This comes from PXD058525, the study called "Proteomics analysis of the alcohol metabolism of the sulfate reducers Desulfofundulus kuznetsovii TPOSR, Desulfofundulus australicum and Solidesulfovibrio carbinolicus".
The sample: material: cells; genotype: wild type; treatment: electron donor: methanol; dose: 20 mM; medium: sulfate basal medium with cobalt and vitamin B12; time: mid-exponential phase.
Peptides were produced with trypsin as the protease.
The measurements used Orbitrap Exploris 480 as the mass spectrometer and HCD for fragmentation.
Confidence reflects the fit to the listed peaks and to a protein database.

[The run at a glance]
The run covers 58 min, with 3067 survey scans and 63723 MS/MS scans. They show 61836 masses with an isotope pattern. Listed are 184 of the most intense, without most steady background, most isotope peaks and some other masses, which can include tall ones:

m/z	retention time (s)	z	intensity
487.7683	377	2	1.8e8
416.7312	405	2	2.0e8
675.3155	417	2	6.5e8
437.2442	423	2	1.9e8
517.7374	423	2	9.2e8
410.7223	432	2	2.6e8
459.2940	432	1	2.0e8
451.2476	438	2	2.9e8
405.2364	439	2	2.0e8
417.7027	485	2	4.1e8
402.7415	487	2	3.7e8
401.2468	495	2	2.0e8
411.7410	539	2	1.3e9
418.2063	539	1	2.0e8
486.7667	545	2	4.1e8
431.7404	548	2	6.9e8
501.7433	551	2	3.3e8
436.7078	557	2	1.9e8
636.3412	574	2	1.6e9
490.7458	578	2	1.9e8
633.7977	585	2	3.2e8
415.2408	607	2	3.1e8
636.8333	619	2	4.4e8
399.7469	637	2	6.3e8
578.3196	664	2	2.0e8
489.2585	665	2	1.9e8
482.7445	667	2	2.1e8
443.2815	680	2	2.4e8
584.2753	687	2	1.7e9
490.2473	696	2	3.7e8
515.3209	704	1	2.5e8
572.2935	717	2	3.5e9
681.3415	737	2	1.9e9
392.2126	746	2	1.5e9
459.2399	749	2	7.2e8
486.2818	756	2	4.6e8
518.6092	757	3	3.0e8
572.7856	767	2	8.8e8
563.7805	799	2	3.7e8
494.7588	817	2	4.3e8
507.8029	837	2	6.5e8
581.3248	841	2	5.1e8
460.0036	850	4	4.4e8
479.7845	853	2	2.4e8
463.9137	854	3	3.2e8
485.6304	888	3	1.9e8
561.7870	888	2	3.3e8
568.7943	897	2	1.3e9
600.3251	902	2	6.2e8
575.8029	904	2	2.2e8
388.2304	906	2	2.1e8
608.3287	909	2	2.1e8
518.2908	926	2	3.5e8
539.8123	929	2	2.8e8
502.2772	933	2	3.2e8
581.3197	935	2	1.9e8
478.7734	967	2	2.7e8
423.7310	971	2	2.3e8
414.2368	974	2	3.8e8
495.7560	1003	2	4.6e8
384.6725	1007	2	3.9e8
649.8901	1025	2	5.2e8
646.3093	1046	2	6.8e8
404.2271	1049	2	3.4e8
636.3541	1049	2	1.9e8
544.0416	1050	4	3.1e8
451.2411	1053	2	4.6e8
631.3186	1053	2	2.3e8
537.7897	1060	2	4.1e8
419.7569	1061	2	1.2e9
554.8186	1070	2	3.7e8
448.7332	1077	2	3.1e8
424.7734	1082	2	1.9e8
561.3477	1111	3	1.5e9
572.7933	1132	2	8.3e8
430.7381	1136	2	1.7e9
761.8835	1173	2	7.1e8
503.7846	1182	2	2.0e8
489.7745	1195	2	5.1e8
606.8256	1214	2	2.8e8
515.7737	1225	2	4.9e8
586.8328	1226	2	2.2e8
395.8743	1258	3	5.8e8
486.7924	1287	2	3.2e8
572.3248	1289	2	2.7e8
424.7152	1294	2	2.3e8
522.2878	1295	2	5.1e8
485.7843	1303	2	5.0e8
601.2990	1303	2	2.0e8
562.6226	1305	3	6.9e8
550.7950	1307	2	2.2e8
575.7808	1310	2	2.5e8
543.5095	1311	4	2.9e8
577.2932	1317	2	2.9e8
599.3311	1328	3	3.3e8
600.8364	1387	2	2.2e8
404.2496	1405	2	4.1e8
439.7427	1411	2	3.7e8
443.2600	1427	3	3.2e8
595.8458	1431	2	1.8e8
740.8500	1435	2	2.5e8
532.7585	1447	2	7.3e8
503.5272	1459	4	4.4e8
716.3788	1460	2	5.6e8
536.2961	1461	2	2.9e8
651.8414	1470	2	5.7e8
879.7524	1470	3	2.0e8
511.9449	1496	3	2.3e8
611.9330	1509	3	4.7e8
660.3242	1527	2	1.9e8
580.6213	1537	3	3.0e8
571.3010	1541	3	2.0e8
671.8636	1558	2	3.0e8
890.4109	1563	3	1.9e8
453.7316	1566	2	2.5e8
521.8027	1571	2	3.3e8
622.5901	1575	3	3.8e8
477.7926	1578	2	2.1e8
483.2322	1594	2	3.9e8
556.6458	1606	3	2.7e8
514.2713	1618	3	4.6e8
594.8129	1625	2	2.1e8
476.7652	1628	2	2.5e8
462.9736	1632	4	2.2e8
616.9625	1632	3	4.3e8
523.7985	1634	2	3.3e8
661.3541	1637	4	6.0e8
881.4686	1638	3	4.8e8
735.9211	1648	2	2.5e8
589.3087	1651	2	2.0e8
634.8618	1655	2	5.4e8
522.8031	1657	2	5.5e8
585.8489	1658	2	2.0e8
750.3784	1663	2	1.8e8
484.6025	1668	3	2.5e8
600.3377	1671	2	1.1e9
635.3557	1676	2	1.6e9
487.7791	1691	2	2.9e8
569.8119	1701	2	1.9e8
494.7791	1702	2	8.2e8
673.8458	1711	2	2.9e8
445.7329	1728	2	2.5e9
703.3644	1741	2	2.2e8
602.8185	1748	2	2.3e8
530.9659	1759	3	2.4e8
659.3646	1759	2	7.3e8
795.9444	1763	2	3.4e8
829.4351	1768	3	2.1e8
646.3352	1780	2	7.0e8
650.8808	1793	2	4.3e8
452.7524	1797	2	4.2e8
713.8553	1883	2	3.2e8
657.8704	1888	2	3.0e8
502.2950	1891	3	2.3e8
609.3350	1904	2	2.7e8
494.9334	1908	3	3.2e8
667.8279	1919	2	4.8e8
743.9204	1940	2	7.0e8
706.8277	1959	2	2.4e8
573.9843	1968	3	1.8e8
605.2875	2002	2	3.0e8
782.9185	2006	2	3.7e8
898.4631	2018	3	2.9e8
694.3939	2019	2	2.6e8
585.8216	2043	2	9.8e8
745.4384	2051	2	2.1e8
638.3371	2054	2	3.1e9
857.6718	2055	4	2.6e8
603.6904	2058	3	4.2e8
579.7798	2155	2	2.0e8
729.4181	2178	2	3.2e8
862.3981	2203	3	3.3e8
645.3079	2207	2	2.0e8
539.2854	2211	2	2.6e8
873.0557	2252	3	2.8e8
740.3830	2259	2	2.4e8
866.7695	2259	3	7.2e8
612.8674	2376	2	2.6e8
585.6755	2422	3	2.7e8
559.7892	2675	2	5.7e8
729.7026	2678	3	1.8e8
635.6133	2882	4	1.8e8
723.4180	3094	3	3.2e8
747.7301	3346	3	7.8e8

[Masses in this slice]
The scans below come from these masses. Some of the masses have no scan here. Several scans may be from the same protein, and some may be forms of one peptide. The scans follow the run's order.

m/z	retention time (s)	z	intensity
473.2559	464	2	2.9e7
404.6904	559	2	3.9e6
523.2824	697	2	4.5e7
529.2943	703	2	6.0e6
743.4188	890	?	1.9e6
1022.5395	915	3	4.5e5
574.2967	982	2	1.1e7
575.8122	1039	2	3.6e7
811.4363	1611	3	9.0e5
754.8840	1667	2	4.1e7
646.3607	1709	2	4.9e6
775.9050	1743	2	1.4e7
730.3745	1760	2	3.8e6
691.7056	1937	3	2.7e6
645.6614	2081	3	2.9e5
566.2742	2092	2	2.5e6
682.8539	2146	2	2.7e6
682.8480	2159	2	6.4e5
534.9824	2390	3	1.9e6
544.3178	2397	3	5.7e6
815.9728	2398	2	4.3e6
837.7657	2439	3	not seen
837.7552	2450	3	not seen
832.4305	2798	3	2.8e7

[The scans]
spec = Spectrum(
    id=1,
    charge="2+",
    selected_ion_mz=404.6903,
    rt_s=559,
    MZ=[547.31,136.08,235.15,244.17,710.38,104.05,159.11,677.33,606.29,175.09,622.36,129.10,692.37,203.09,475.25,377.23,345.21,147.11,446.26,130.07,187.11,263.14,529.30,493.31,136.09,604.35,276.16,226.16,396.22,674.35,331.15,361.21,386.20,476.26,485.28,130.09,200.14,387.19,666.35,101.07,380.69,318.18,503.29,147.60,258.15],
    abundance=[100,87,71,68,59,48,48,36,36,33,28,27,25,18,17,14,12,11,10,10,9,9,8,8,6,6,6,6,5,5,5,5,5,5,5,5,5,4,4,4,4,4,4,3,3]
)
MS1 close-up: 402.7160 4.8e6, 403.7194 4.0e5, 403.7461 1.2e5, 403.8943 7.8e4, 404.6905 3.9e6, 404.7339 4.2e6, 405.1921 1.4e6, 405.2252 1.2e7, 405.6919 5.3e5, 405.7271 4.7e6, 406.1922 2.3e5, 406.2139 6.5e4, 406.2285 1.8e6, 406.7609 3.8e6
Rank 1: MAMAQEK
Conf.: 0.99
From: Tol-pal system protein YbgF (ygbF, A0A4P6HZ13, Solidesulfovibrio carbinolicus)
Fragment ions: y1+ +K 147.11, y2+ +E 276.16, y4+ +AQ 475.25, y5+ +M 606.29, y6+ +A 677.33, b2+ +MA 203.09, y1-H2O+ 129.10, y1-NH3+ 130.09, y3-H2O+ 386.20, y3-NH3+ 387.19, a2+ 175.09, internal MAQ 331.15, immonium Q 101.07, immonium M 104.05

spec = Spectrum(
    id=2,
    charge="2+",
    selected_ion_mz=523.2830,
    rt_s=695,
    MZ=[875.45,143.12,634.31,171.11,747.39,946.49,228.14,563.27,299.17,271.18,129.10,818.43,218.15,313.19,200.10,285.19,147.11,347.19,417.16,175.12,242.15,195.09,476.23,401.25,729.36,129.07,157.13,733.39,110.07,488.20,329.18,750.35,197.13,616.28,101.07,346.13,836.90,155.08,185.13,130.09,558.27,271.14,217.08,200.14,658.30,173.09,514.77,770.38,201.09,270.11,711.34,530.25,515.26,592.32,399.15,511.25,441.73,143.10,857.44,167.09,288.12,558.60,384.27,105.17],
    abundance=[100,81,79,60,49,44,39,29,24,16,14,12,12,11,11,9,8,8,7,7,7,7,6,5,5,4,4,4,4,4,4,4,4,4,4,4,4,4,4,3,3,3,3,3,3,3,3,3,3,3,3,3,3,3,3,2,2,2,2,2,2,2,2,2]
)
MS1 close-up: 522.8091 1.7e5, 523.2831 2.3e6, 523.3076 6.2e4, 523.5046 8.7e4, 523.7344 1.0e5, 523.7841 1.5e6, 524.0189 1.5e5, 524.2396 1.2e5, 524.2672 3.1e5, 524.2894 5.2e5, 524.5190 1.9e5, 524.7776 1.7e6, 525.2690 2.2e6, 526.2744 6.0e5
Rank 1: VAGAIASEEAK
Conf.: 0.99
From: Ribonucleoside-diphosphate reductase (C3Y92_19175, A0A4P6HQG1, Solidesulfovibrio carbinolicus)
Fragment ions: y1+ +K 147.11, y2+ +A 218.15, y3+ +E 347.19, y4+ +E 476.23, y5+ +S 563.27, y6+ +A 634.31, y7+ +I 747.39, y8+ +A 818.43, y9+ +G 875.45, y10+ +A 946.49, b2+ +VA 171.11, b3+ +G 228.14, b4+ +A 299.17, y1-H2O+ 129.10, y1-NH3+ 130.09, y3-H2O+ 329.18, y9-H2O+ 857.44, a2+ 143.12, a3+ 200.14, a4+ 271.18, prec-NH3++ 514.77, internal AG-CO 101.07, internal AG 129.07, internal AI-CO 157.13, internal EA-CO 173.09, internal AI 185.13, internal AGA 200.10, internal EA 201.09, internal SE 217.08, internal GAI 242.15, internal ASE-H2O 270.11, internal ASE 288.12, internal AGAI 313.19, internal SEE 346.13, internal ASEE 417.16

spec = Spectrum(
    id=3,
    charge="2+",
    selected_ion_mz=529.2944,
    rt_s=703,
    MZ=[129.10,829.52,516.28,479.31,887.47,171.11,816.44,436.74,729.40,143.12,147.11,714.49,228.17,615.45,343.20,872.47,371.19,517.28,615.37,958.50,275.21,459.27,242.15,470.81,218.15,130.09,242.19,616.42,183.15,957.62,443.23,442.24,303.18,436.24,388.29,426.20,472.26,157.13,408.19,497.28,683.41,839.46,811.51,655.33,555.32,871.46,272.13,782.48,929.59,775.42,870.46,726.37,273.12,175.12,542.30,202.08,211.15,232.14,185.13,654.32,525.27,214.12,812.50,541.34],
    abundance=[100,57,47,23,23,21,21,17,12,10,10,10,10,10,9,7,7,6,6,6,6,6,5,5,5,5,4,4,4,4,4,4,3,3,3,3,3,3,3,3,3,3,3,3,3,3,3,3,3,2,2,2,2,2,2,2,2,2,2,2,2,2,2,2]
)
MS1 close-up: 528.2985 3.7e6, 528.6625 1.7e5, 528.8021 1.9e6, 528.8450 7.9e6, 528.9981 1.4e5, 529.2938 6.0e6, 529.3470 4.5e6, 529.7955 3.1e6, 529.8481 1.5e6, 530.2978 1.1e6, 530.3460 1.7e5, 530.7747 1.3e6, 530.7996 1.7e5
Rank 1: VAASNVGGVAGR
Conf.: 0.99
From: Probable chemoreceptor glutamine deamidase CheD (cheD, A0A4P6I577, Solidesulfovibrio carbinolicus)
Fragment ions: y1+ +R 175.12, y2+ +G 232.14, y3+ +A 303.18, y5+ +GV 459.27, y6+ +G 516.28, y7+ +V 615.37, y8+ +N 729.40, y9+ +S 816.44, y10+ +A 887.47, y11+ +A 958.50, b2+ +VA 171.11, b3+ +A 242.15, b5+ +SN 443.23, b6+ +V 542.30, y5-NH3+ 442.24, b5-NH3+ 426.20, b6-NH3+ 525.27, a2+ 143.12, internal VGG 214.12, internal ASN 273.12

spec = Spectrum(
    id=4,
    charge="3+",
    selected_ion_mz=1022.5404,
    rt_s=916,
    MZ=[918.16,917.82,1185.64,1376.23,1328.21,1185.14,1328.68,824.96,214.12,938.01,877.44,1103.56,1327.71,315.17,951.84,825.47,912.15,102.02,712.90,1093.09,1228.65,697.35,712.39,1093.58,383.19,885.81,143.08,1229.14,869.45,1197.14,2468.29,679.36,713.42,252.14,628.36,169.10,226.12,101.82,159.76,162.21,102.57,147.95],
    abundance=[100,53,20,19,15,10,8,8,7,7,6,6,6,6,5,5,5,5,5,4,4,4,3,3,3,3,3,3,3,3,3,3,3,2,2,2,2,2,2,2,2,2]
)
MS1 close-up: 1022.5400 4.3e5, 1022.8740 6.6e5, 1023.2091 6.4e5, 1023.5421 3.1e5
Rank 1: AAATPPTSPSPAAAPEPQPAKAEAPAKAEAAAK
Conf.: 0.90
From: Tol-pal system protein YbgF (ygbF, A0A4P6HZ13, Solidesulfovibrio carbinolicus)
Fragment ions: y13++ 628.36, y17++ 824.96, y19++ +PE 938.01, y23++ 1093.09, y25++ +PS 1185.14, y26++ +S 1228.65, y28++ +PT 1327.71, y29++ +P 1376.23, b2+ +AA 143.08, b3+ +A 214.12, b4+ +T 315.17, b8+ 697.35, internal PPTS 383.19, y25++ iso1 1185.64, y28++ iso1 1328.21

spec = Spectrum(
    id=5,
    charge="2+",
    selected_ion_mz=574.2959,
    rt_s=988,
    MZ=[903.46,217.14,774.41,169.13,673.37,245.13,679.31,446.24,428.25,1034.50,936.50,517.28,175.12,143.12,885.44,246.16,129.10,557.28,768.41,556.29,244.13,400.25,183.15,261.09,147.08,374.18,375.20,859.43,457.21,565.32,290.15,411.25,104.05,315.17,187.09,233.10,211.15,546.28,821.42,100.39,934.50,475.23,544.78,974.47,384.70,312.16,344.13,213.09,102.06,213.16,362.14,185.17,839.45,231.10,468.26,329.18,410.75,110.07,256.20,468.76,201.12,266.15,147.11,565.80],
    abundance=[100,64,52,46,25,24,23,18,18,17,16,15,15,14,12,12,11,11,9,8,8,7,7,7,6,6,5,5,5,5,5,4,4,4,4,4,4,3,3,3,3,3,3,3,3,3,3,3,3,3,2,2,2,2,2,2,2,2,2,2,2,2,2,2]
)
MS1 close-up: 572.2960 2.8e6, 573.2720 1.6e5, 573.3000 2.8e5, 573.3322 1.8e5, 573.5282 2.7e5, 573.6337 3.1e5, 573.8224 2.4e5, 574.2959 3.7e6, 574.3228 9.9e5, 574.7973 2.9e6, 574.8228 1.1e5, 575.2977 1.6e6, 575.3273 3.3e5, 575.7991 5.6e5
Rank 1: LMETVQAEAR
Conf.: 0.99
From: Ribonucleoside-diphosphate reductase (C3Y92_19175, A0A4P6HQG1, Solidesulfovibrio carbinolicus)
Fragment ions: y1+ +R 175.12, y2+ +A 246.16, y3+ +E 375.20, y4+ +A 446.24, y6+ +VQ 673.37, y7+ +T 774.41, y8+ +E 903.46, y9+ +M 1034.50, b2+ +LM 245.13, b3+ +E 374.18, b4+ +T 475.23, y5-NH3+ 557.28, y8-H2O+ 885.44, b4-H2O+ 457.21, b5-H2O+ 556.29, a2+ 217.14, internal TV 201.12, internal ET-H2O 213.09, internal ET 231.10, internal ME-CO 233.10, internal ME 261.09, internal TVQ 329.18, internal MET-H2O 344.13, internal MET 362.14, immonium E 102.06, immonium M 104.05
Further peaks fit a co-eluting peptide: LPPAPGPAEAAR (2+), giving b2+ 211.15, y5+ 517.28, y8+ 768.41, y9+ 839.45, y10+ 936.50

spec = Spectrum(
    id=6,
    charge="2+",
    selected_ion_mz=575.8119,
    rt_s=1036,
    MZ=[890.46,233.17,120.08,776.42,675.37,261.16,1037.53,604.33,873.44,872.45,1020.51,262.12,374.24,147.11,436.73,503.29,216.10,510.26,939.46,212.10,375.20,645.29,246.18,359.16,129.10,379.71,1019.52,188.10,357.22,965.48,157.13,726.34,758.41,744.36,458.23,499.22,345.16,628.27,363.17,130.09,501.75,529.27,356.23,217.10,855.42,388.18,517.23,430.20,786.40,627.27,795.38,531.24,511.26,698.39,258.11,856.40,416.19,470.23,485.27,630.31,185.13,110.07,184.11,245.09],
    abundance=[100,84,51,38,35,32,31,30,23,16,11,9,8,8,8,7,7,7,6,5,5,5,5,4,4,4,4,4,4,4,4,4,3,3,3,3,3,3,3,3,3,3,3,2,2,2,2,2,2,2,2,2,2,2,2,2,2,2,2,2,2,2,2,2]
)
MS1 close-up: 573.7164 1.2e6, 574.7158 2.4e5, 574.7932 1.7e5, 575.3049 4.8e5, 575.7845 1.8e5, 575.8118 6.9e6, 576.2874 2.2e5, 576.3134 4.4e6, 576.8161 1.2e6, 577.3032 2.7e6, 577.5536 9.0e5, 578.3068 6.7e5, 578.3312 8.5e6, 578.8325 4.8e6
Rank 1: IFNTATEQVK
Conf.: 0.99
From: Ribonucleoside-diphosphate reductase (C3Y92_19175, A0A4P6HQG1, Solidesulfovibrio carbinolicus)
Fragment ions: y1+ +K 147.11, y2+ +V 246.18, y3+ +Q 374.24, y4+ +E 503.29, y5+ +T 604.33, y6+ +A 675.37, y7+ +T 776.42, y8+ +N 890.46, y9+ +F 1037.53, b2+ +IF 261.16, b3+ +N 375.20, y1-H2O+ 129.10, y1-NH3+ 130.09, y3-H2O+ 356.23, y3-NH3+ 357.22, y4-H2O+ 485.27, y7-H2O+ 758.41, y7-H2O++ 379.71, y8-H2O+ 872.45, y8-NH3+ 873.44, y8-H2O++ 436.73, y9-H2O+ 1019.52, y9-NH3+ 1020.51, y9-H2O++ 510.26, a2+ 233.17, internal NT-CO 188.10, internal NT 216.10, internal EQ 258.11, internal FN 262.12, internal FNT-H2O 345.16, internal TEQ 359.16, internal FNT 363.17, internal NTAT 388.18, internal ATEQ 430.20, immonium F 120.08

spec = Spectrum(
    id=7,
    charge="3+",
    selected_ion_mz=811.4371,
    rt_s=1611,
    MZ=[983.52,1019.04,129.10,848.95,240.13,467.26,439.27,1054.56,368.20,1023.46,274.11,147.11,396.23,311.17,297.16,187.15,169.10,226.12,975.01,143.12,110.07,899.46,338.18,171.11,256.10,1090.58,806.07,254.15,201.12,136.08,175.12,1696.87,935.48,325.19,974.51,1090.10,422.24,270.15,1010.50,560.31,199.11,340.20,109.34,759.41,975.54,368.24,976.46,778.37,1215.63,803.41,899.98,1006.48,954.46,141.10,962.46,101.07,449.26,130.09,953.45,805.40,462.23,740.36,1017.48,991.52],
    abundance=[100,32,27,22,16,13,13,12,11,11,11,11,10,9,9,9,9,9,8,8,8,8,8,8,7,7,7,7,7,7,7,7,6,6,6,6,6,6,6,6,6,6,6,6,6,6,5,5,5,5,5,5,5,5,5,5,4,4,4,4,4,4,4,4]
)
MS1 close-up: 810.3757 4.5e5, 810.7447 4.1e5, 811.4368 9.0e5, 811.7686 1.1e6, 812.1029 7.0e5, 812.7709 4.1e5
Rank 1: VGPAAAPATPEAAIAADRLEAGPTSK
Conf.: 0.90
From: Tol-pal system protein YbgF (ygbF, A0A4P6HZ13, Solidesulfovibrio carbinolicus)
Fragment ions: y1+ +K 147.11, y6+ 560.31, y12+ 1215.63, y17+ 1696.87, y17++ 848.95, y18++ +T 899.46, y20++ +PA 983.52, y21++ +A 1019.04, y22++ +A 1054.56, y24+++ +PA 759.41, b3+ +VGP 254.15, b4+ +A 325.19, b5+ +A 396.23, b6+ +A 467.26, y1-NH3+ 130.09, y20-H2O++ 974.51, y20-NH3++ 975.01, a2+ 129.10, a6+ 439.27, internal PA-CO 141.10, internal PA 169.10, internal TP-CO 171.11, internal TP 199.11, internal GPA 226.12, internal PAA 240.13, internal PAT 270.15, internal GPAA 297.16, internal PAAA 311.17

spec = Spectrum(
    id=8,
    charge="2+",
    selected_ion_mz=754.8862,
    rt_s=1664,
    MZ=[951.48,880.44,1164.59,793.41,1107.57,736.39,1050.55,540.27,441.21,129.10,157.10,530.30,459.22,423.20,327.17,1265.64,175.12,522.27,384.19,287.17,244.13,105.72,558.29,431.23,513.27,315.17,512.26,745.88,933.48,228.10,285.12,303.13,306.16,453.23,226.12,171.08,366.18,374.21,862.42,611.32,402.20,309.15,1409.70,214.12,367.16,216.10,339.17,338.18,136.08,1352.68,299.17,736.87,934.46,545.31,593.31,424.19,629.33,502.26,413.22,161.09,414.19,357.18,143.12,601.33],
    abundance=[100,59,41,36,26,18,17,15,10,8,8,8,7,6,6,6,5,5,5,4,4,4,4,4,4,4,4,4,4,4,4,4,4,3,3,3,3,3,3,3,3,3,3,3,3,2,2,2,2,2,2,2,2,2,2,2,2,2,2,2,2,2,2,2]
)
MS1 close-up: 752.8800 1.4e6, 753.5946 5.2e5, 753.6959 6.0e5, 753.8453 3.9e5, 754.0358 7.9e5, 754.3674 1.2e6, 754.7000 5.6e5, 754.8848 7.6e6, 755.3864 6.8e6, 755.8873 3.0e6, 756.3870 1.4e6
Rank 1: VGSTGGVASGPVSFMR
Conf.: 0.99
From: Ribonucleoside-diphosphate reductase (C3Y92_19175, A0A4P6HQG1, Solidesulfovibrio carbinolicus)
Fragment ions: y1+ +R 175.12, y2+ +M 306.16, y3+ +F 453.23, y4+ +S 540.27, y6+ +PV 736.39, y7+ +G 793.41, y8+ +S 880.44, y9+ +A 951.48, y10+ +V 1050.55, y11+ +G 1107.57, y12+ +G 1164.59, y13+ +T 1265.64, y14+ +S 1352.68, y15+ +G 1409.70, b2+ +VG 157.10, b3+ +S 244.13, b5+ +TG 402.20, b6+ +G 459.22, b7+ +V 558.29, b8+ +A 629.33, y9-H2O+ 933.48, y9-NH3+ 934.46, b3-H2O+ 226.12, b4-H2O+ 327.17, b5-H2O+ 384.19, b6-H2O+ 441.21, b8-H2O+ 611.32, a2+ 129.10, a5+ 374.21, a6+ 431.23, a7+ 530.30, a8+ 601.33, prec-H2O++ 745.88, internal GGV 214.12, internal TGG 216.10, internal GSTG 303.13, internal TGGV 315.17

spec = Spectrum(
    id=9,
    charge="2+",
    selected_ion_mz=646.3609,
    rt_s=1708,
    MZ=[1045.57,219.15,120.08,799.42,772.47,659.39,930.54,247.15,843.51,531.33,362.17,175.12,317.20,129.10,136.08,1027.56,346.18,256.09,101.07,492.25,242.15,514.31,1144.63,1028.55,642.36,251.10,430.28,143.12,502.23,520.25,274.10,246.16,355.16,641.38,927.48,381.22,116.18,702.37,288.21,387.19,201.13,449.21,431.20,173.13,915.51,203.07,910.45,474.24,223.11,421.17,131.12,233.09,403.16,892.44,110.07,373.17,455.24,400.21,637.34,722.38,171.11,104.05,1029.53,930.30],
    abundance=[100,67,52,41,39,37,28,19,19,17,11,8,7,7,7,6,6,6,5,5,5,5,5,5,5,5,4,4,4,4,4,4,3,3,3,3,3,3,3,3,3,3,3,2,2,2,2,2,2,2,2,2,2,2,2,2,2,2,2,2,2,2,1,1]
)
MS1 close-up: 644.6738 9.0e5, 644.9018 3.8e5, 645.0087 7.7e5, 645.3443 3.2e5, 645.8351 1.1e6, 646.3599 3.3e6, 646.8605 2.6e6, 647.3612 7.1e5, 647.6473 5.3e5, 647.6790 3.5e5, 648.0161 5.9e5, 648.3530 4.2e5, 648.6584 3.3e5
Rank 1: FVDSAIQTLAAR
Conf.: 0.99
From: Probable chemoreceptor glutamine deamidase CheD (cheD, A0A4P6I577, Solidesulfovibrio carbinolicus)
Fragment ions: y1+ +R 175.12, y2+ +A 246.16, y3+ +A 317.20, y4+ +L 430.28, y5+ +T 531.33, y6+ +Q 659.39, y7+ +I 772.47, y8+ +A 843.51, y9+ +S 930.54, y10+ +D 1045.57, y11+ +V 1144.63, b2+ +FV 247.15, b3+ +D 362.17, b4+ +S 449.21, b5+ +A 520.25, y5-NH3+ 514.31, y6-H2O+ 641.38, y6-NH3+ 642.36, y10-H2O+ 1027.56, b4-H2O+ 431.20, b5-H2O+ 502.23, b10-H2O+ 1028.55, b10-NH3+ 1029.53, a2+ 219.15, a5+ 492.25, internal DS 203.07, internal IQ 242.15, internal DSA-H2O 256.09, internal DSA 274.10, internal VDSA 373.17, immonium Q 101.07, immonium F 120.08

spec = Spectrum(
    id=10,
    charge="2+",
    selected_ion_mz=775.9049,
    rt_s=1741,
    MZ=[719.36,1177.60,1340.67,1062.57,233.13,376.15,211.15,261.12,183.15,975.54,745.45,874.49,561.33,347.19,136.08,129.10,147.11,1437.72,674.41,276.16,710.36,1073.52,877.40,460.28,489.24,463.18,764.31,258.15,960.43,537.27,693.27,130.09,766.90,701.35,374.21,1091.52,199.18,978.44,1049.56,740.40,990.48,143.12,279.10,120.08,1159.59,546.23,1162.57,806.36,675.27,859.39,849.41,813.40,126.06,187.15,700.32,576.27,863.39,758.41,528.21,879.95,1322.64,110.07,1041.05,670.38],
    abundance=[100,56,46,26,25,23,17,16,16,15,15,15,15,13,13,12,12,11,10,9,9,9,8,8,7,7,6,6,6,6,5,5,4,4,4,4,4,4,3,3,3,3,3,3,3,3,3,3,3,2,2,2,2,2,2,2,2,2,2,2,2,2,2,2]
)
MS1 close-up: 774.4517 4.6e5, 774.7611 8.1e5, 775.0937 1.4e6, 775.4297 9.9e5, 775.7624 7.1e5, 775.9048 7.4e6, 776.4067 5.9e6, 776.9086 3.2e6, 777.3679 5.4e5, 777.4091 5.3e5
Rank 1: IPYDSTEALTLAEK
Conf.: 0.99
From: Ribonucleoside-diphosphate reductase (C3Y92_19175, A0A4P6HQG1, Solidesulfovibrio carbinolicus)
Fragment ions: y1+ +K 147.11, y2+ +E 276.16, y3+ +A 347.19, y4+ +L 460.28, y5+ +T 561.33, y6+ +L 674.41, y7+ +A 745.45, y8+ +E 874.49, y9+ +T 975.54, y10+ +S 1062.57, y11+ +D 1177.60, y12+ +Y 1340.67, y13+ +P 1437.72, y13++ 719.36, b2+ +IP 211.15, b3+ +Y 374.21, b4+ +D 489.24, b5+ +S 576.27, b7+ +TE 806.36, b8+ +A 877.40, b9+ +L 990.48, b10+ +T 1091.52, y1-H2O+ 129.10, y1-NH3+ 130.09, y2-H2O+ 258.15, y11-H2O+ 1159.59, y13-H2O++ 710.36, b8-H2O+ 859.39, b10-H2O+ 1073.52, a2+ 183.15, a8+ 849.41, prec-H2O++ 766.90, internal PY-CO 233.13, internal PY 261.12, internal YD 279.10, internal PYD 376.15, internal PYDS 463.18, internal PYDSTE 693.27, immonium Y 136.08

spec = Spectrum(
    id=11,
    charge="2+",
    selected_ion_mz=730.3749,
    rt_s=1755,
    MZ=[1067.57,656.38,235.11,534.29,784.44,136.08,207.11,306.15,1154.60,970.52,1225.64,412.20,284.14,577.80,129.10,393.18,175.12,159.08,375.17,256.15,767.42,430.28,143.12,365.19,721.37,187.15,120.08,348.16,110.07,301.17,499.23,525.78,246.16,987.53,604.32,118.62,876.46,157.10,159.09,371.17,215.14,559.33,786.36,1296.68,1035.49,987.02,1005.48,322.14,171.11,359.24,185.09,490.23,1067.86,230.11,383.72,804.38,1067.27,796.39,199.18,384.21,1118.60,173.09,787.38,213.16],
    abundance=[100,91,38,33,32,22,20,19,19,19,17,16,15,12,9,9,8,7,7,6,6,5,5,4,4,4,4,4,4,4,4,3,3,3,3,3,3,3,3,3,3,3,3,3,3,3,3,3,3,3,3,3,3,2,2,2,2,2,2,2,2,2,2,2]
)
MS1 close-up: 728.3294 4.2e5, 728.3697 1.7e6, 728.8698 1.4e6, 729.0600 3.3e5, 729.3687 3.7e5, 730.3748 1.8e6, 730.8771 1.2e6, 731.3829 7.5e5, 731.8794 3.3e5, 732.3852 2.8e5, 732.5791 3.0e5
Rank 1: YAASPWQPEALAR
Conf.: 0.99
From: Ribonucleoside-diphosphate reductase (C3Y92_19175, A0A4P6HQG1, Solidesulfovibrio carbinolicus)
Fragment ions: y1+ +R 175.12, y2+ +A 246.16, y3+ +L 359.24, y4+ +A 430.28, y5+ +E 559.33, y6+ +P 656.38, y7+ +Q 784.44, y8+ +W 970.52, y9+ +P 1067.57, y9++ 534.29, y10+ +S 1154.60, y10++ 577.80, y11+ +A 1225.64, y12+ +A 1296.68, b2+ +YA 235.11, b3+ +A 306.15, b4+ +S 393.18, b5+ +P 490.23, b7+ +WQ 804.38, y7-NH3+ 767.42, y7-H2O++ 383.72, y7-NH3++ 384.21, y9-NH3++ 525.78, y11-H2O++ 604.32, b4-H2O+ 375.17, b7-H2O+ 786.36, a2+ 207.11, a4+ 365.19, prec-H2O++ 721.37, internal SP-CO 157.10, internal AS 159.08, internal SP 185.09, internal AAS 230.11, internal PW-CO 256.15, internal PW 284.14, internal SPW 371.17, internal PWQ 412.20, immonium Y 136.08, immonium W 159.09

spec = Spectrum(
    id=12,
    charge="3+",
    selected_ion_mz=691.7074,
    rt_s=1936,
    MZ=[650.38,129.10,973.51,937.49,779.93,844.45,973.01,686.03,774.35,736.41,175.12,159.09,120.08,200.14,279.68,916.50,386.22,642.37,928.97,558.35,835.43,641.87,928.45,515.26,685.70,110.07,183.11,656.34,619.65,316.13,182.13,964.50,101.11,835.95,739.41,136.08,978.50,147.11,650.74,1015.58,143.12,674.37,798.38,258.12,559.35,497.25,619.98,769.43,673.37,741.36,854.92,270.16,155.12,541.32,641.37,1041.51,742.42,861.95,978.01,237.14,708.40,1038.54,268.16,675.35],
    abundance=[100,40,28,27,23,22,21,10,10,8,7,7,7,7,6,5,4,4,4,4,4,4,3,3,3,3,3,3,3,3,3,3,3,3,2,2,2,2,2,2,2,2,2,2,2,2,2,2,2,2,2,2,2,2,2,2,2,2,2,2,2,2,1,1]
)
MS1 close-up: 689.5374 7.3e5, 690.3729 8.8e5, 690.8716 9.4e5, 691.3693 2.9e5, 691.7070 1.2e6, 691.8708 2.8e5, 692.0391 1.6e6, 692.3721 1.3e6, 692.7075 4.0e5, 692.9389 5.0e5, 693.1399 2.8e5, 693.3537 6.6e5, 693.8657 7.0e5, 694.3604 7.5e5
Rank 1: KAWESGDPGIVFLDRINR
Conf.: 0.99
From: Ribonucleoside-diphosphate reductase (C3Y92_19175, A0A4P6HQG1, Solidesulfovibrio carbinolicus)
Fragment ions: y1+ +R 175.12, y4+ +RIN 558.35, y4++ 279.68, y11++ 650.38, y13++ +GD 736.41, y14++ +S 779.93, y15++ +E 844.45, y16++ +W 937.49, y17++ +A 973.01, b2+ +KA 200.14, b3+ +W 386.22, b4+ +E 515.26, b7+ +SGD 774.35, b10+ +PGI 1041.51, y4-NH3+ 541.32, y5-NH3+ 656.34, y6-NH3+ 769.43, y7-NH3+ 916.50, y8-NH3+ 1015.58, y11-NH3++ 641.87, y16-NH3++ 928.97, y17-NH3++ 964.50, b2-H2O+ 182.13, b2-NH3+ 183.11, b4-H2O+ 497.25, a1+ 101.11, prec-H2O+++ 685.70, prec-NH3+++ 686.03, internal AW 258.12, internal WE 316.13, immonium F 120.08, immonium W 159.09, y11-NH3++ iso1 642.37, y17++ iso1 973.51

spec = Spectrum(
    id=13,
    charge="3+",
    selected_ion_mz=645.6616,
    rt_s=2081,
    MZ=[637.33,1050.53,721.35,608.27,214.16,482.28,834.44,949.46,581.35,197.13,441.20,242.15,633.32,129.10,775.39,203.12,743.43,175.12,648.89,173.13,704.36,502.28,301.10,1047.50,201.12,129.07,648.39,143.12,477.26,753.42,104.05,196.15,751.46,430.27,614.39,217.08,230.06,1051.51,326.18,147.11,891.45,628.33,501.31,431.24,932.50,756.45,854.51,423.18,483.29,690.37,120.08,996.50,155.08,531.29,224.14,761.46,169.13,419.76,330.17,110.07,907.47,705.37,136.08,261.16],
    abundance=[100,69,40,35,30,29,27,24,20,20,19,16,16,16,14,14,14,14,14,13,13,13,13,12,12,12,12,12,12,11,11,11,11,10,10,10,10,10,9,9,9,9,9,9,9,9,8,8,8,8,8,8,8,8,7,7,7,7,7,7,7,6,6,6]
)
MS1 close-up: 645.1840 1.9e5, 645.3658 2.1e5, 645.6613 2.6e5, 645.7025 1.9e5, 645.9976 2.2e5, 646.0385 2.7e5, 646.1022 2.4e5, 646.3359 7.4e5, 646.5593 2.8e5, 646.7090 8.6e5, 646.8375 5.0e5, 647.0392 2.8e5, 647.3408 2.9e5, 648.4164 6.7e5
Rank 1: GPFIDRETMLAAMAQAGR
Conf.: 0.90
From: rRNA adenine dimethylase (C3Y92_15380, A0A4P6HP59, Solidesulfovibrio carbinolicus)
Fragment ions: y1+ +R 175.12, y4+ +QAG 431.24, y5+ +A 502.28, y6+ +M 633.32, y7+ +A 704.36, y8+ +A 775.39, b2+ +GP 155.08, b9+ 1047.50, immonium M 104.05, immonium F 120.08

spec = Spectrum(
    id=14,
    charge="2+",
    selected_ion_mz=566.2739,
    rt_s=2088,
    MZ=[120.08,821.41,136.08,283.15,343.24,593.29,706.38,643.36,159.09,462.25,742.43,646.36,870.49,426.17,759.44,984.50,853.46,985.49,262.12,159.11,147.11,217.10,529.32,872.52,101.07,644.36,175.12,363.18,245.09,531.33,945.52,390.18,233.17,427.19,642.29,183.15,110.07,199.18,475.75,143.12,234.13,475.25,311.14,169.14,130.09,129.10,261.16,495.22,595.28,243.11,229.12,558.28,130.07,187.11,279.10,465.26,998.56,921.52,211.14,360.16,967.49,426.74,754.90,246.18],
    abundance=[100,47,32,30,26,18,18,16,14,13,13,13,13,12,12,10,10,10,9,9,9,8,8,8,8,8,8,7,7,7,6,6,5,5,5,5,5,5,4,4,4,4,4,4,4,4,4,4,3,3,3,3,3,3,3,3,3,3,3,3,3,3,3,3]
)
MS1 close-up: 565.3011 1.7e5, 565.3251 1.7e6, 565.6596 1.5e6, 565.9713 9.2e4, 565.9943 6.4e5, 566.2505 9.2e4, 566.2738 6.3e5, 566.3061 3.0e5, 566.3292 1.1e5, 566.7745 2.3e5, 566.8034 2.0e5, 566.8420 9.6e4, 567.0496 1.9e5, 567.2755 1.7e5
Rank 1: FYDLMVGMR
Conf.: 0.99
From: Ribonucleoside-diphosphate reductase (C3Y92_19175, A0A4P6HQG1, Solidesulfovibrio carbinolicus)
Fragment ions: y1+ +R 175.12, y3+ +GM 363.18, y4+ +V 462.25, y5+ +M 593.29, y6+ +L 706.38, y7+ +D 821.41, b2+ +FY 311.14, b3+ +D 426.17, a2+ 283.15, internal DL 229.12, internal YD 279.10, internal DLM 360.16, immonium F 120.08, immonium Y 136.08

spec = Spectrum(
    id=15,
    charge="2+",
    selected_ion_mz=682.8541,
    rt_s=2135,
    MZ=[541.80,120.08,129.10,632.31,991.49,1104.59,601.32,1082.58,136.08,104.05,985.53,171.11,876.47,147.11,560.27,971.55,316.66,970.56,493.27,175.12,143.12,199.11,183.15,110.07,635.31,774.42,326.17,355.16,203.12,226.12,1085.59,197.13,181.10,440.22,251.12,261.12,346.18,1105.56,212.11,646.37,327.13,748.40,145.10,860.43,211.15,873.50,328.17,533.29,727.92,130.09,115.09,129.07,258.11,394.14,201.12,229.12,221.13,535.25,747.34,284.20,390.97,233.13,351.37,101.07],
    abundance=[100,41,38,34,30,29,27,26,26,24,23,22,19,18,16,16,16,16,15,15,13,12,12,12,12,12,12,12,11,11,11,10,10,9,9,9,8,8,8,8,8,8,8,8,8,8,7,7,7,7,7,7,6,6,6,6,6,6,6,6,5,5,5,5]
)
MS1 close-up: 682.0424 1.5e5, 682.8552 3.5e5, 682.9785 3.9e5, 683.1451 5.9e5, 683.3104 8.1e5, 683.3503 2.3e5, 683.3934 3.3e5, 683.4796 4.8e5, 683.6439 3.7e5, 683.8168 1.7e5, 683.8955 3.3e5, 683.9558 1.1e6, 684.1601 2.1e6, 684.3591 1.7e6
Rank 1: YPLDQITEMVR
Conf.: 0.99
From: Ribonucleoside-diphosphate reductase (C3Y92_19175, A0A4P6HQG1, Solidesulfovibrio carbinolicus)
Fragment ions: y1+ +R 175.12, y5+ 635.31, y6+ +I 748.40, y7+ +Q 876.47, y8+ +D 991.49, y9+ +L 1104.59, y10++ +P 601.32, b2+ +YP 261.12, a2+ 233.13, internal PLD 326.17, immonium Q 101.07, immonium M 104.05, immonium Y 136.08
Further peaks fit a co-eluting peptide: FMDPVQLNMIR (2+), giving b3+ 394.14, y4+ 533.29, y7+ 873.50, y8+ 970.56, y9+ 1085.59

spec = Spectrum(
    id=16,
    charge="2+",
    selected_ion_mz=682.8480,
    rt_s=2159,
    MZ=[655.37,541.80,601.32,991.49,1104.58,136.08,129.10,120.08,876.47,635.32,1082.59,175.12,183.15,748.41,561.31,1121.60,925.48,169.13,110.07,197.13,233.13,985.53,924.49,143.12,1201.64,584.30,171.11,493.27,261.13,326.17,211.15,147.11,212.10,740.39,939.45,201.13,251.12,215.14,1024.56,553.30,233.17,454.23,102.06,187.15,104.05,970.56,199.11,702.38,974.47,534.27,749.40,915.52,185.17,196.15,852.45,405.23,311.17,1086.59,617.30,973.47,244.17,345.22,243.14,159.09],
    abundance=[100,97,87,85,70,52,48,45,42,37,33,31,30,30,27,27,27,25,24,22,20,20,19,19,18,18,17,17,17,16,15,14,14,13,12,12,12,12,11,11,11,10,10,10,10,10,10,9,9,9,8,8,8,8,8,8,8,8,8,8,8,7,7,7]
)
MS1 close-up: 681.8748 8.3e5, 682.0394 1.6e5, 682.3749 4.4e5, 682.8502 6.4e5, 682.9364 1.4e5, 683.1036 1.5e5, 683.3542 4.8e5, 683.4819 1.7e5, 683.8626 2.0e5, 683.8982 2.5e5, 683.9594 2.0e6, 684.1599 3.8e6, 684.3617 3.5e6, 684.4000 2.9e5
Same precursor as scan 15 and at about the same time. The peaks in common include that scan's b2+, y1+, y5+, y6+, y7+, y8+, y9+ and y10++.
Rank 1: YPLDQITEMVR
Conf.: 0.99
From: Ribonucleoside-diphosphate reductase (C3Y92_19175, A0A4P6HQG1, Solidesulfovibrio carbinolicus)
Fragment ions: y1+ +R 175.12, y3+ +MV 405.23, y4+ +E 534.27, y5+ +T 635.32, y6+ +I 748.41, y7+ +Q 876.47, y8+ +D 991.49, y9+ +L 1104.58, y10+ +P 1201.64, y10++ 601.32, b2+ +YP 261.13, b5+ +LDQ 617.30, y8-H2O+ 973.47, y8-NH3+ 974.47, a2+ 233.13, internal PLD 326.17, internal PLDQ 454.23, immonium E 102.06, immonium M 104.05, immonium Y 136.08

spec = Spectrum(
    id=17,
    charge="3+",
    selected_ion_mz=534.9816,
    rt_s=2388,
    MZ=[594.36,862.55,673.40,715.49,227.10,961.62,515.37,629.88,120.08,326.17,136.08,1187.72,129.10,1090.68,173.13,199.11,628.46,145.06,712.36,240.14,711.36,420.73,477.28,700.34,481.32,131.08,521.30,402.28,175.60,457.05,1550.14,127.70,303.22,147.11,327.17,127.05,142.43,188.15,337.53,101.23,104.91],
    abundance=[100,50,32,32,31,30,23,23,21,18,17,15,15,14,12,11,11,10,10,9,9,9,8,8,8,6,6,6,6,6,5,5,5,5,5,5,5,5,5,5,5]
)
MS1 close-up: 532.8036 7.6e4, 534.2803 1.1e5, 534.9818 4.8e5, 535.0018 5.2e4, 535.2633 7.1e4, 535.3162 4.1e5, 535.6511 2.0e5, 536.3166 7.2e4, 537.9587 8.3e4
Rank 1: GSLSAPEVFSLLVRK
Conf.: 0.99
From: Ribonucleoside-diphosphate reductase (C3Y92_19175, A0A4P6HQG1, Solidesulfovibrio carbinolicus)
Fragment ions: y1+ +K 147.11, y2+ +R 303.22, y3+ +V 402.28, y4+ +L 515.37, y5+ +L 628.46, y6+ +S 715.49, y7+ +F 862.55, y8+ +V 961.62, y8++ 481.32, y9+ +E 1090.68, y10+ +P 1187.72, y10++ 594.36, y11++ +A 629.88, y12++ +S 673.40, b2+ +GS 145.06, y1-H2O+ 129.10, b2-H2O+ 127.05, b3-H2O+ 240.14, b4-H2O+ 327.17, internal PE-CO 199.11, internal PE 227.10, internal PEV 326.17, immonium F 120.08

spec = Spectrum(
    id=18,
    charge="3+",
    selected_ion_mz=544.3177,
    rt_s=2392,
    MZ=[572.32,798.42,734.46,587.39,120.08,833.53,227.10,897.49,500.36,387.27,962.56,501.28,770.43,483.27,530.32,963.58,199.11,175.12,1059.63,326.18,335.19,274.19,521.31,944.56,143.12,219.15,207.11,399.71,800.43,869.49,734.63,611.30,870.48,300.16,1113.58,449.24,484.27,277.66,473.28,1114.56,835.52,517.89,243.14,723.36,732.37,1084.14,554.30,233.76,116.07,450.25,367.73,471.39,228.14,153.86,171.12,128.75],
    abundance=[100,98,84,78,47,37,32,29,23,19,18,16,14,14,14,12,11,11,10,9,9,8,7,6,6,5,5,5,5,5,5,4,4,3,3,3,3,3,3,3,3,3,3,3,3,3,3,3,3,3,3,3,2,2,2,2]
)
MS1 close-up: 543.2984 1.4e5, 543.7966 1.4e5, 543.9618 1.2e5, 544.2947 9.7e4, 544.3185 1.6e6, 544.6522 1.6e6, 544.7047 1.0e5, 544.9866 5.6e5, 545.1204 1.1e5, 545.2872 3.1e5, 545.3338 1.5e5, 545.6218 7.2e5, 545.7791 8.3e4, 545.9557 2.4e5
Rank 1: RGSLSAPEVFSLLVR
Conf.: 0.99
From: Ribonucleoside-diphosphate reductase (C3Y92_19175, A0A4P6HQG1, Solidesulfovibrio carbinolicus)
Fragment ions: y1+ +R 175.12, y2+ +V 274.19, y3+ +L 387.27, y4+ +L 500.36, y5+ +S 587.39, y6+ +F 734.46, y6++ 367.73, y7+ +V 833.53, y8+ +E 962.56, y9+ +P 1059.63, y9++ 530.32, b5+ 501.28, b6+ +A 572.32, b7++ +P 335.19, b8+ +E 798.42, b8++ 399.71, b9+ +V 897.49, b9++ 449.24, y8-H2O+ 944.56, y8-NH3++ 473.28, y9-H2O++ 521.31, b5-H2O+ 483.27, b6-H2O+ 554.30, b6-H2O++ 277.66, b11-H2O+ 1113.58, b11-NH3+ 1114.56, a9+ 869.49, internal PE-CO 199.11, internal PE 227.10, internal PEV 326.18, immonium F 120.08

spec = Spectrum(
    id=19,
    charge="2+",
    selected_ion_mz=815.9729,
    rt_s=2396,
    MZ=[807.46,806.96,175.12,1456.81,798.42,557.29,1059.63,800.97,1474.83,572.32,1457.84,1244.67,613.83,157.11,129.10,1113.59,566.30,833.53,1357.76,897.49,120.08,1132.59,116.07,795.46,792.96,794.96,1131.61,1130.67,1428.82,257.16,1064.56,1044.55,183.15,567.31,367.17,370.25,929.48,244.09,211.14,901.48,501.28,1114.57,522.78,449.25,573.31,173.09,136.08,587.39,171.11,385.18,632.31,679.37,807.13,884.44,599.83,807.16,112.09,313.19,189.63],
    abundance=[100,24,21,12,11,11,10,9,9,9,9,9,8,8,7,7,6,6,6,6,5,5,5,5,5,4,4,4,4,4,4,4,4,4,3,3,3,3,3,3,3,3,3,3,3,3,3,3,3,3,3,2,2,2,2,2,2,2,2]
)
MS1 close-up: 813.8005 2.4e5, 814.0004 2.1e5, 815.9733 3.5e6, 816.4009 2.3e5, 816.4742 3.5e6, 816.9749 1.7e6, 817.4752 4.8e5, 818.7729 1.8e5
The same neutral mass as scan 18, in a different charge state and at about the same time. Shared peaks include that scan's b6+, b8+, b9+, b9++, y1+, y5+, y7+ and y9+.
Rank 1: RGSLSAPEVFSLLVR
Conf.: 0.99
From: Ribonucleoside-diphosphate reductase (C3Y92_19175, A0A4P6HQG1, Solidesulfovibrio carbinolicus)
Fragment ions: y1+ +R 175.12, y5+ 587.39, y7+ +VF 833.53, y9+ +PE 1059.63, y10+ +A 1130.67, y14+ 1474.83, b5+ 501.28, b6+ +A 572.32, b8+ +PE 798.42, b9+ +V 897.49, b9++ 449.25, b10+ +F 1044.55, b10++ 522.78, b11++ +S 566.30, b12+ +L 1244.67, b13+ +L 1357.76, b13++ 679.37, b14+ +V 1456.81, y1-H2O+ 157.11, y2-NH3+ 257.16, y3-NH3+ 370.25, b11-H2O+ 1113.59, b11-NH3+ 1114.57, b11-H2O++ 557.29, b12-H2O++ 613.83, prec-H2O++ 806.96, prec-NH3++ 807.46, immonium R-NH3 112.09, immonium F 120.08

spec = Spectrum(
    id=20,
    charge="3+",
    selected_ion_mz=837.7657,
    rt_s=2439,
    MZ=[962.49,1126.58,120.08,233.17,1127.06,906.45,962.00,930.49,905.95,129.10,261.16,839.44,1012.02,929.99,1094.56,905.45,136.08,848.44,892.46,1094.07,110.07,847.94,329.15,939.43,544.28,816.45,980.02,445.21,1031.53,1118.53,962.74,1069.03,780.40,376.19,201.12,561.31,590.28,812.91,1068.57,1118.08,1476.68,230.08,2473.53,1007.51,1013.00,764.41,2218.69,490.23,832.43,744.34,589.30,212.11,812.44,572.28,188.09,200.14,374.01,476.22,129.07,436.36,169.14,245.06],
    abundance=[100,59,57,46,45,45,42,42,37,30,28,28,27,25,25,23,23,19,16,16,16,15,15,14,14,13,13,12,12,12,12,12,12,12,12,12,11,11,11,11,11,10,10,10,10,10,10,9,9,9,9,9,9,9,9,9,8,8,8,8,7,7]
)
Rank 1: FLDNVIDASRYPLDQITEM[Oxidation]VR
Conf.: 0.90
From: Ribonucleoside-diphosphate reductase (C3Y92_19175, A0A4P6HQG1, Solidesulfovibrio carbinolicus)
Fragment ions: y6+ 764.41, y7+ +Q 892.46, y14++ 847.94, y15++ +D 905.45, y16++ +I 962.00, b2+ +FL 261.16, b3+ +D 376.19, b4+ +N 490.23, b5+ +V 589.30, b5-NH3+ 572.28, a2+ 233.17, a5+ 561.31, internal DNV 329.15, immonium F 120.08, immonium Y 136.08, y14++ iso1 848.44, y15++ iso1 905.95, y15++ iso2 906.45

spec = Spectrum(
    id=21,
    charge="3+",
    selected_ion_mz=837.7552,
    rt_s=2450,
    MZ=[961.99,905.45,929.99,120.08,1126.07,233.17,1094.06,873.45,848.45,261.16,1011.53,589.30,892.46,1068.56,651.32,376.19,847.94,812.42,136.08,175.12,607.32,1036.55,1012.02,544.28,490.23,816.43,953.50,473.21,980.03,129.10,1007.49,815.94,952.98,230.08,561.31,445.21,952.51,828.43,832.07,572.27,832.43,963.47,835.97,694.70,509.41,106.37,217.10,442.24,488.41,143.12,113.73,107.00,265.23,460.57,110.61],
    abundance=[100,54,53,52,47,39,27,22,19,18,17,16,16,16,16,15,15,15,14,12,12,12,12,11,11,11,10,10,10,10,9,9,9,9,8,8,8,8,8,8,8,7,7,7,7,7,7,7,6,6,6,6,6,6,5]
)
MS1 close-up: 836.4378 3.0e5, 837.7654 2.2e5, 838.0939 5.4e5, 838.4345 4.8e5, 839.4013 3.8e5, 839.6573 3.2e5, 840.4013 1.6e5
The same precursor as scan 20 and at about the same time. The peaks in common include scan 20's b2+, b3+, b4+, b5+, y7+, y14++, y15++ and y16++.
Rank 1: FLDNVIDASRYPLDQITEM[Oxidation]VR
Conf.: 0.90
From: Ribonucleoside-diphosphate reductase (C3Y92_19175, A0A4P6HQG1, Solidesulfovibrio carbinolicus)
Fragment ions: y1+ +R 175.12, y5+ 651.32, y7+ +QI 892.46, y8+ +D 1007.49, y13++ 812.42, y14++ +A 847.94, y15++ +D 905.45, y16++ +I 961.99, y17++ +V 1011.53, y18++ +N 1068.56, y19++ +D 1126.07, b2+ +FL 261.16, b3+ +D 376.19, b4+ +N 490.23, b5+ +V 589.30, y14-CH4SO++ 815.94, y15-CH4SO++ 873.45, y16-CH4SO++ 929.99, y16-H2O++ 952.98, y18-CH4SO++ 1036.55, y19-CH4SO++ 1094.06, b4-NH3+ 473.21, a2+ 233.17, a5+ 561.31, prec-CH4SO+++ 816.43, internal DN 230.08, immonium F 120.08, immonium Y 136.08

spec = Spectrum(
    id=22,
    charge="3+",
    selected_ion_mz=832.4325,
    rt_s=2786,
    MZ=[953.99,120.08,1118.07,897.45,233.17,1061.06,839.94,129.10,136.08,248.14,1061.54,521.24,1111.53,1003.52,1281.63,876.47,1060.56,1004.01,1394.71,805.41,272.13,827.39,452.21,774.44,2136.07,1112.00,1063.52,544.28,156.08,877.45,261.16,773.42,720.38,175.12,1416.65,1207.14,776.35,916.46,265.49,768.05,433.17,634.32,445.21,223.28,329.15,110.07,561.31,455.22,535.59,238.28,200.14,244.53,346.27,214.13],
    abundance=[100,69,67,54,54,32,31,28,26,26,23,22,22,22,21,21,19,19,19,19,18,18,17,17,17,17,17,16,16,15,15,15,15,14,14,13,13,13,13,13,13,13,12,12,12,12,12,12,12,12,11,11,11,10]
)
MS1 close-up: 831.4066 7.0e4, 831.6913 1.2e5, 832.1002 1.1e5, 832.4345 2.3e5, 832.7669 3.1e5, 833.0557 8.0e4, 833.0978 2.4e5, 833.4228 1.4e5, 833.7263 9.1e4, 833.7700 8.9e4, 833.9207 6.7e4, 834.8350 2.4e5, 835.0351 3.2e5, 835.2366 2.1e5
Relative to scan 21, the neutral mass is about 15.97 Da lighter. Shared peaks include that scan's b2+ and y1+. Shifted by that mass, divided by the ion's charge: scan 21's y14++ to 839.94, y15++ to 897.45, y16++ to 953.99, y18++ to 1060.56, y19++ to 1118.07.
Rank 1: FLDNVIDASRYPLDQITEMVR
Conf.: 0.90
From: Ribonucleoside-diphosphate reductase (C3Y92_19175, A0A4P6HQG1, Solidesulfovibrio carbinolicus)
Fragment ions: y1+ +R 175.12, y7+ 876.47, y14++ 839.94, y15++ +D 897.45, y16++ +I 953.99, y17++ +V 1003.52, y18++ +N 1060.56, y19++ +D 1118.07, b2+ +FL 261.16, b19++ 1111.53, y9-NH3++ 544.28, a2+ 233.17, internal DNV 329.15, immonium F 120.08, immonium Y 136.08, y18++ iso1 1061.06

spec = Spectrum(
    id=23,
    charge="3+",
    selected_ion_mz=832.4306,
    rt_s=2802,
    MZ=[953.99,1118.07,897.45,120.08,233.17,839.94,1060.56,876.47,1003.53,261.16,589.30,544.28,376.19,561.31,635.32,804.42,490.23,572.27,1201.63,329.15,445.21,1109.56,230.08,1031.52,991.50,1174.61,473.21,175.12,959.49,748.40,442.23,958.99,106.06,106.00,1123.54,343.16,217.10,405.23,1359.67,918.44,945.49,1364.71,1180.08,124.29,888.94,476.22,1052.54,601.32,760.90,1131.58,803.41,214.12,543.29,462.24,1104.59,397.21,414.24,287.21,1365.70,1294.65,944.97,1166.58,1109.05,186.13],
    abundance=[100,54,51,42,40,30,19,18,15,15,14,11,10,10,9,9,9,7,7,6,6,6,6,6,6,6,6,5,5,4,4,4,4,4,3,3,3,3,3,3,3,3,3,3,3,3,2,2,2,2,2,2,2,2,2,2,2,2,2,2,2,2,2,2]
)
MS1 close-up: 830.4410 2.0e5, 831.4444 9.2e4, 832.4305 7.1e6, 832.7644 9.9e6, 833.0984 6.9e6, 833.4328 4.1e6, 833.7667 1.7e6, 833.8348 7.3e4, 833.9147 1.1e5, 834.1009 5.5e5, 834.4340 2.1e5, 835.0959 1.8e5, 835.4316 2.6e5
Same precursor as scan 22 and at about the same time. The peaks in common include scan 22's y1+, y7+, y14++, y15++, y16++, y17++, y18++ and y19++.
Rank 1: FLDNVIDASRYPLDQITEMVR
Conf.: 0.99
From: Ribonucleoside-diphosphate reductase (C3Y92_19175, A0A4P6HQG1, Solidesulfovibrio carbinolicus)
Fragment ions: y1+ +R 175.12, y3+ +MV 405.23, y5+ +TE 635.32, y6+ +I 748.40, y7+ +Q 876.47, y8+ +D 991.50, y9+ +L 1104.59, y10+ +P 1201.63, y10++ 601.32, y12++ +RY 760.90, y13++ +S 804.42, y14++ +A 839.94, y15++ +D 897.45, y16++ +I 953.99, y17++ +V 1003.53, y18++ +N 1060.56, y19++ +D 1118.07, y20++ +L 1174.61, b2+ +FL 261.16, b3+ +D 376.19, b4+ +N 490.23, b5+ +V 589.30, b10+ 1131.58, b11+ +Y 1294.65, y9-NH3++ 544.28, y15-NH3++ 888.94, y16-NH3++ 945.49, y19-H2O++ 1109.05, y19-NH3++ 1109.56, b4-NH3+ 473.21, b5-NH3+ 572.27, a2+ 233.17, a4+ 462.24, a5+ 561.31, internal NV-CO 186.13, internal NV 214.12, internal DN 230.08, internal DNV 329.15, internal LDN 343.16, internal LDNV 442.23, immonium F 120.08

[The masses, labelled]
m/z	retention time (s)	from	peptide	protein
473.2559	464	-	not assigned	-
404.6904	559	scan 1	MAMAQEK	ygbF
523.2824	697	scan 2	VAGAIASEEAK	Ribonucleoside-diphosphate reductase (A0A4P6HQG1)
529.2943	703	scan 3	VAASNVGGVAGR	cheD
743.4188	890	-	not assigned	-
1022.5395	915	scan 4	AAATPPTSPSPAAAPEPQPAKAEAPAKAEAAAK	ygbF
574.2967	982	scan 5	LMETVQAEAR	Ribonucleoside-diphosphate reductase (A0A4P6HQG1)
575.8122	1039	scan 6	IFNTATEQVK	Ribonucleoside-diphosphate reductase (A0A4P6HQG1)
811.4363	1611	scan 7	VGPAAAPATPEAAIAADRLEAGPTSK	ygbF
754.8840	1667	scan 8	VGSTGGVASGPVSFMR	Ribonucleoside-diphosphate reductase (A0A4P6HQG1)
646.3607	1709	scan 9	FVDSAIQTLAAR	cheD
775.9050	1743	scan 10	IPYDSTEALTLAEK	Ribonucleoside-diphosphate reductase (A0A4P6HQG1)
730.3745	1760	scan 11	YAASPWQPEALAR	Ribonucleoside-diphosphate reductase (A0A4P6HQG1)
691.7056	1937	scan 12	KAWESGDPGIVFLDRINR	Ribonucleoside-diphosphate reductase (A0A4P6HQG1)
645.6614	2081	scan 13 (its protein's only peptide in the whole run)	GPFIDRETMLAAMAQAGR	rRNA adenine dimethylase (A0A4P6HP59) (rests on one peptide)
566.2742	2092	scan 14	FYDLMVGMR	Ribonucleoside-diphosphate reductase (A0A4P6HQG1)
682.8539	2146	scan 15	YPLDQITEMVR	Ribonucleoside-diphosphate reductase (A0A4P6HQG1)
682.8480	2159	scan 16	YPLDQITEMVR	Ribonucleoside-diphosphate reductase (A0A4P6HQG1)
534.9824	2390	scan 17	GSLSAPEVFSLLVRK	Ribonucleoside-diphosphate reductase (A0A4P6HQG1)
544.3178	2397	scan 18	RGSLSAPEVFSLLVR	Ribonucleoside-diphosphate reductase (A0A4P6HQG1)
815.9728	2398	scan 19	RGSLSAPEVFSLLVR	Ribonucleoside-diphosphate reductase (A0A4P6HQG1)
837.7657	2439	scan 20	FLDNVIDASRYPLDQITEM[Oxidation]VR	Ribonucleoside-diphosphate reductase (A0A4P6HQG1)
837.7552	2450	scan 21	FLDNVIDASRYPLDQITEM[Oxidation]VR	Ribonucleoside-diphosphate reductase (A0A4P6HQG1)
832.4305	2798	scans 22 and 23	FLDNVIDASRYPLDQITEMVR	Ribonucleoside-diphosphate reductase (A0A4P6HQG1)

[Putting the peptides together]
- Scans 1, 4 and 7: 3 peptides of Tol-pal system protein YbgF (ygbF, A0A4P6HZ13, Solidesulfovibrio carbinolicus). These scans cover residues 194-252 and 385-391 of its 427 residues.
- Scans 2, 5, 6, 8, 10, 11, 12, 14, 15, 16, 17, 18, 19, 20, 21, 22 and 23: 12 peptides of Ribonucleoside-diphosphate reductase (C3Y92_19175, A0A4P6HQG1, Solidesulfovibrio carbinolicus). These scans cover residues 28-51, 53-61, 125-150, 217-249, 682-702 and 723-746 of its 1096 residues.
- Scans 3 and 9: 2 peptides of Probable chemoreceptor glutamine deamidase CheD (cheD, A0A4P6I577, Solidesulfovibrio carbinolicus). These scans cover residues 75-86 and 134-145 of its 167 residues.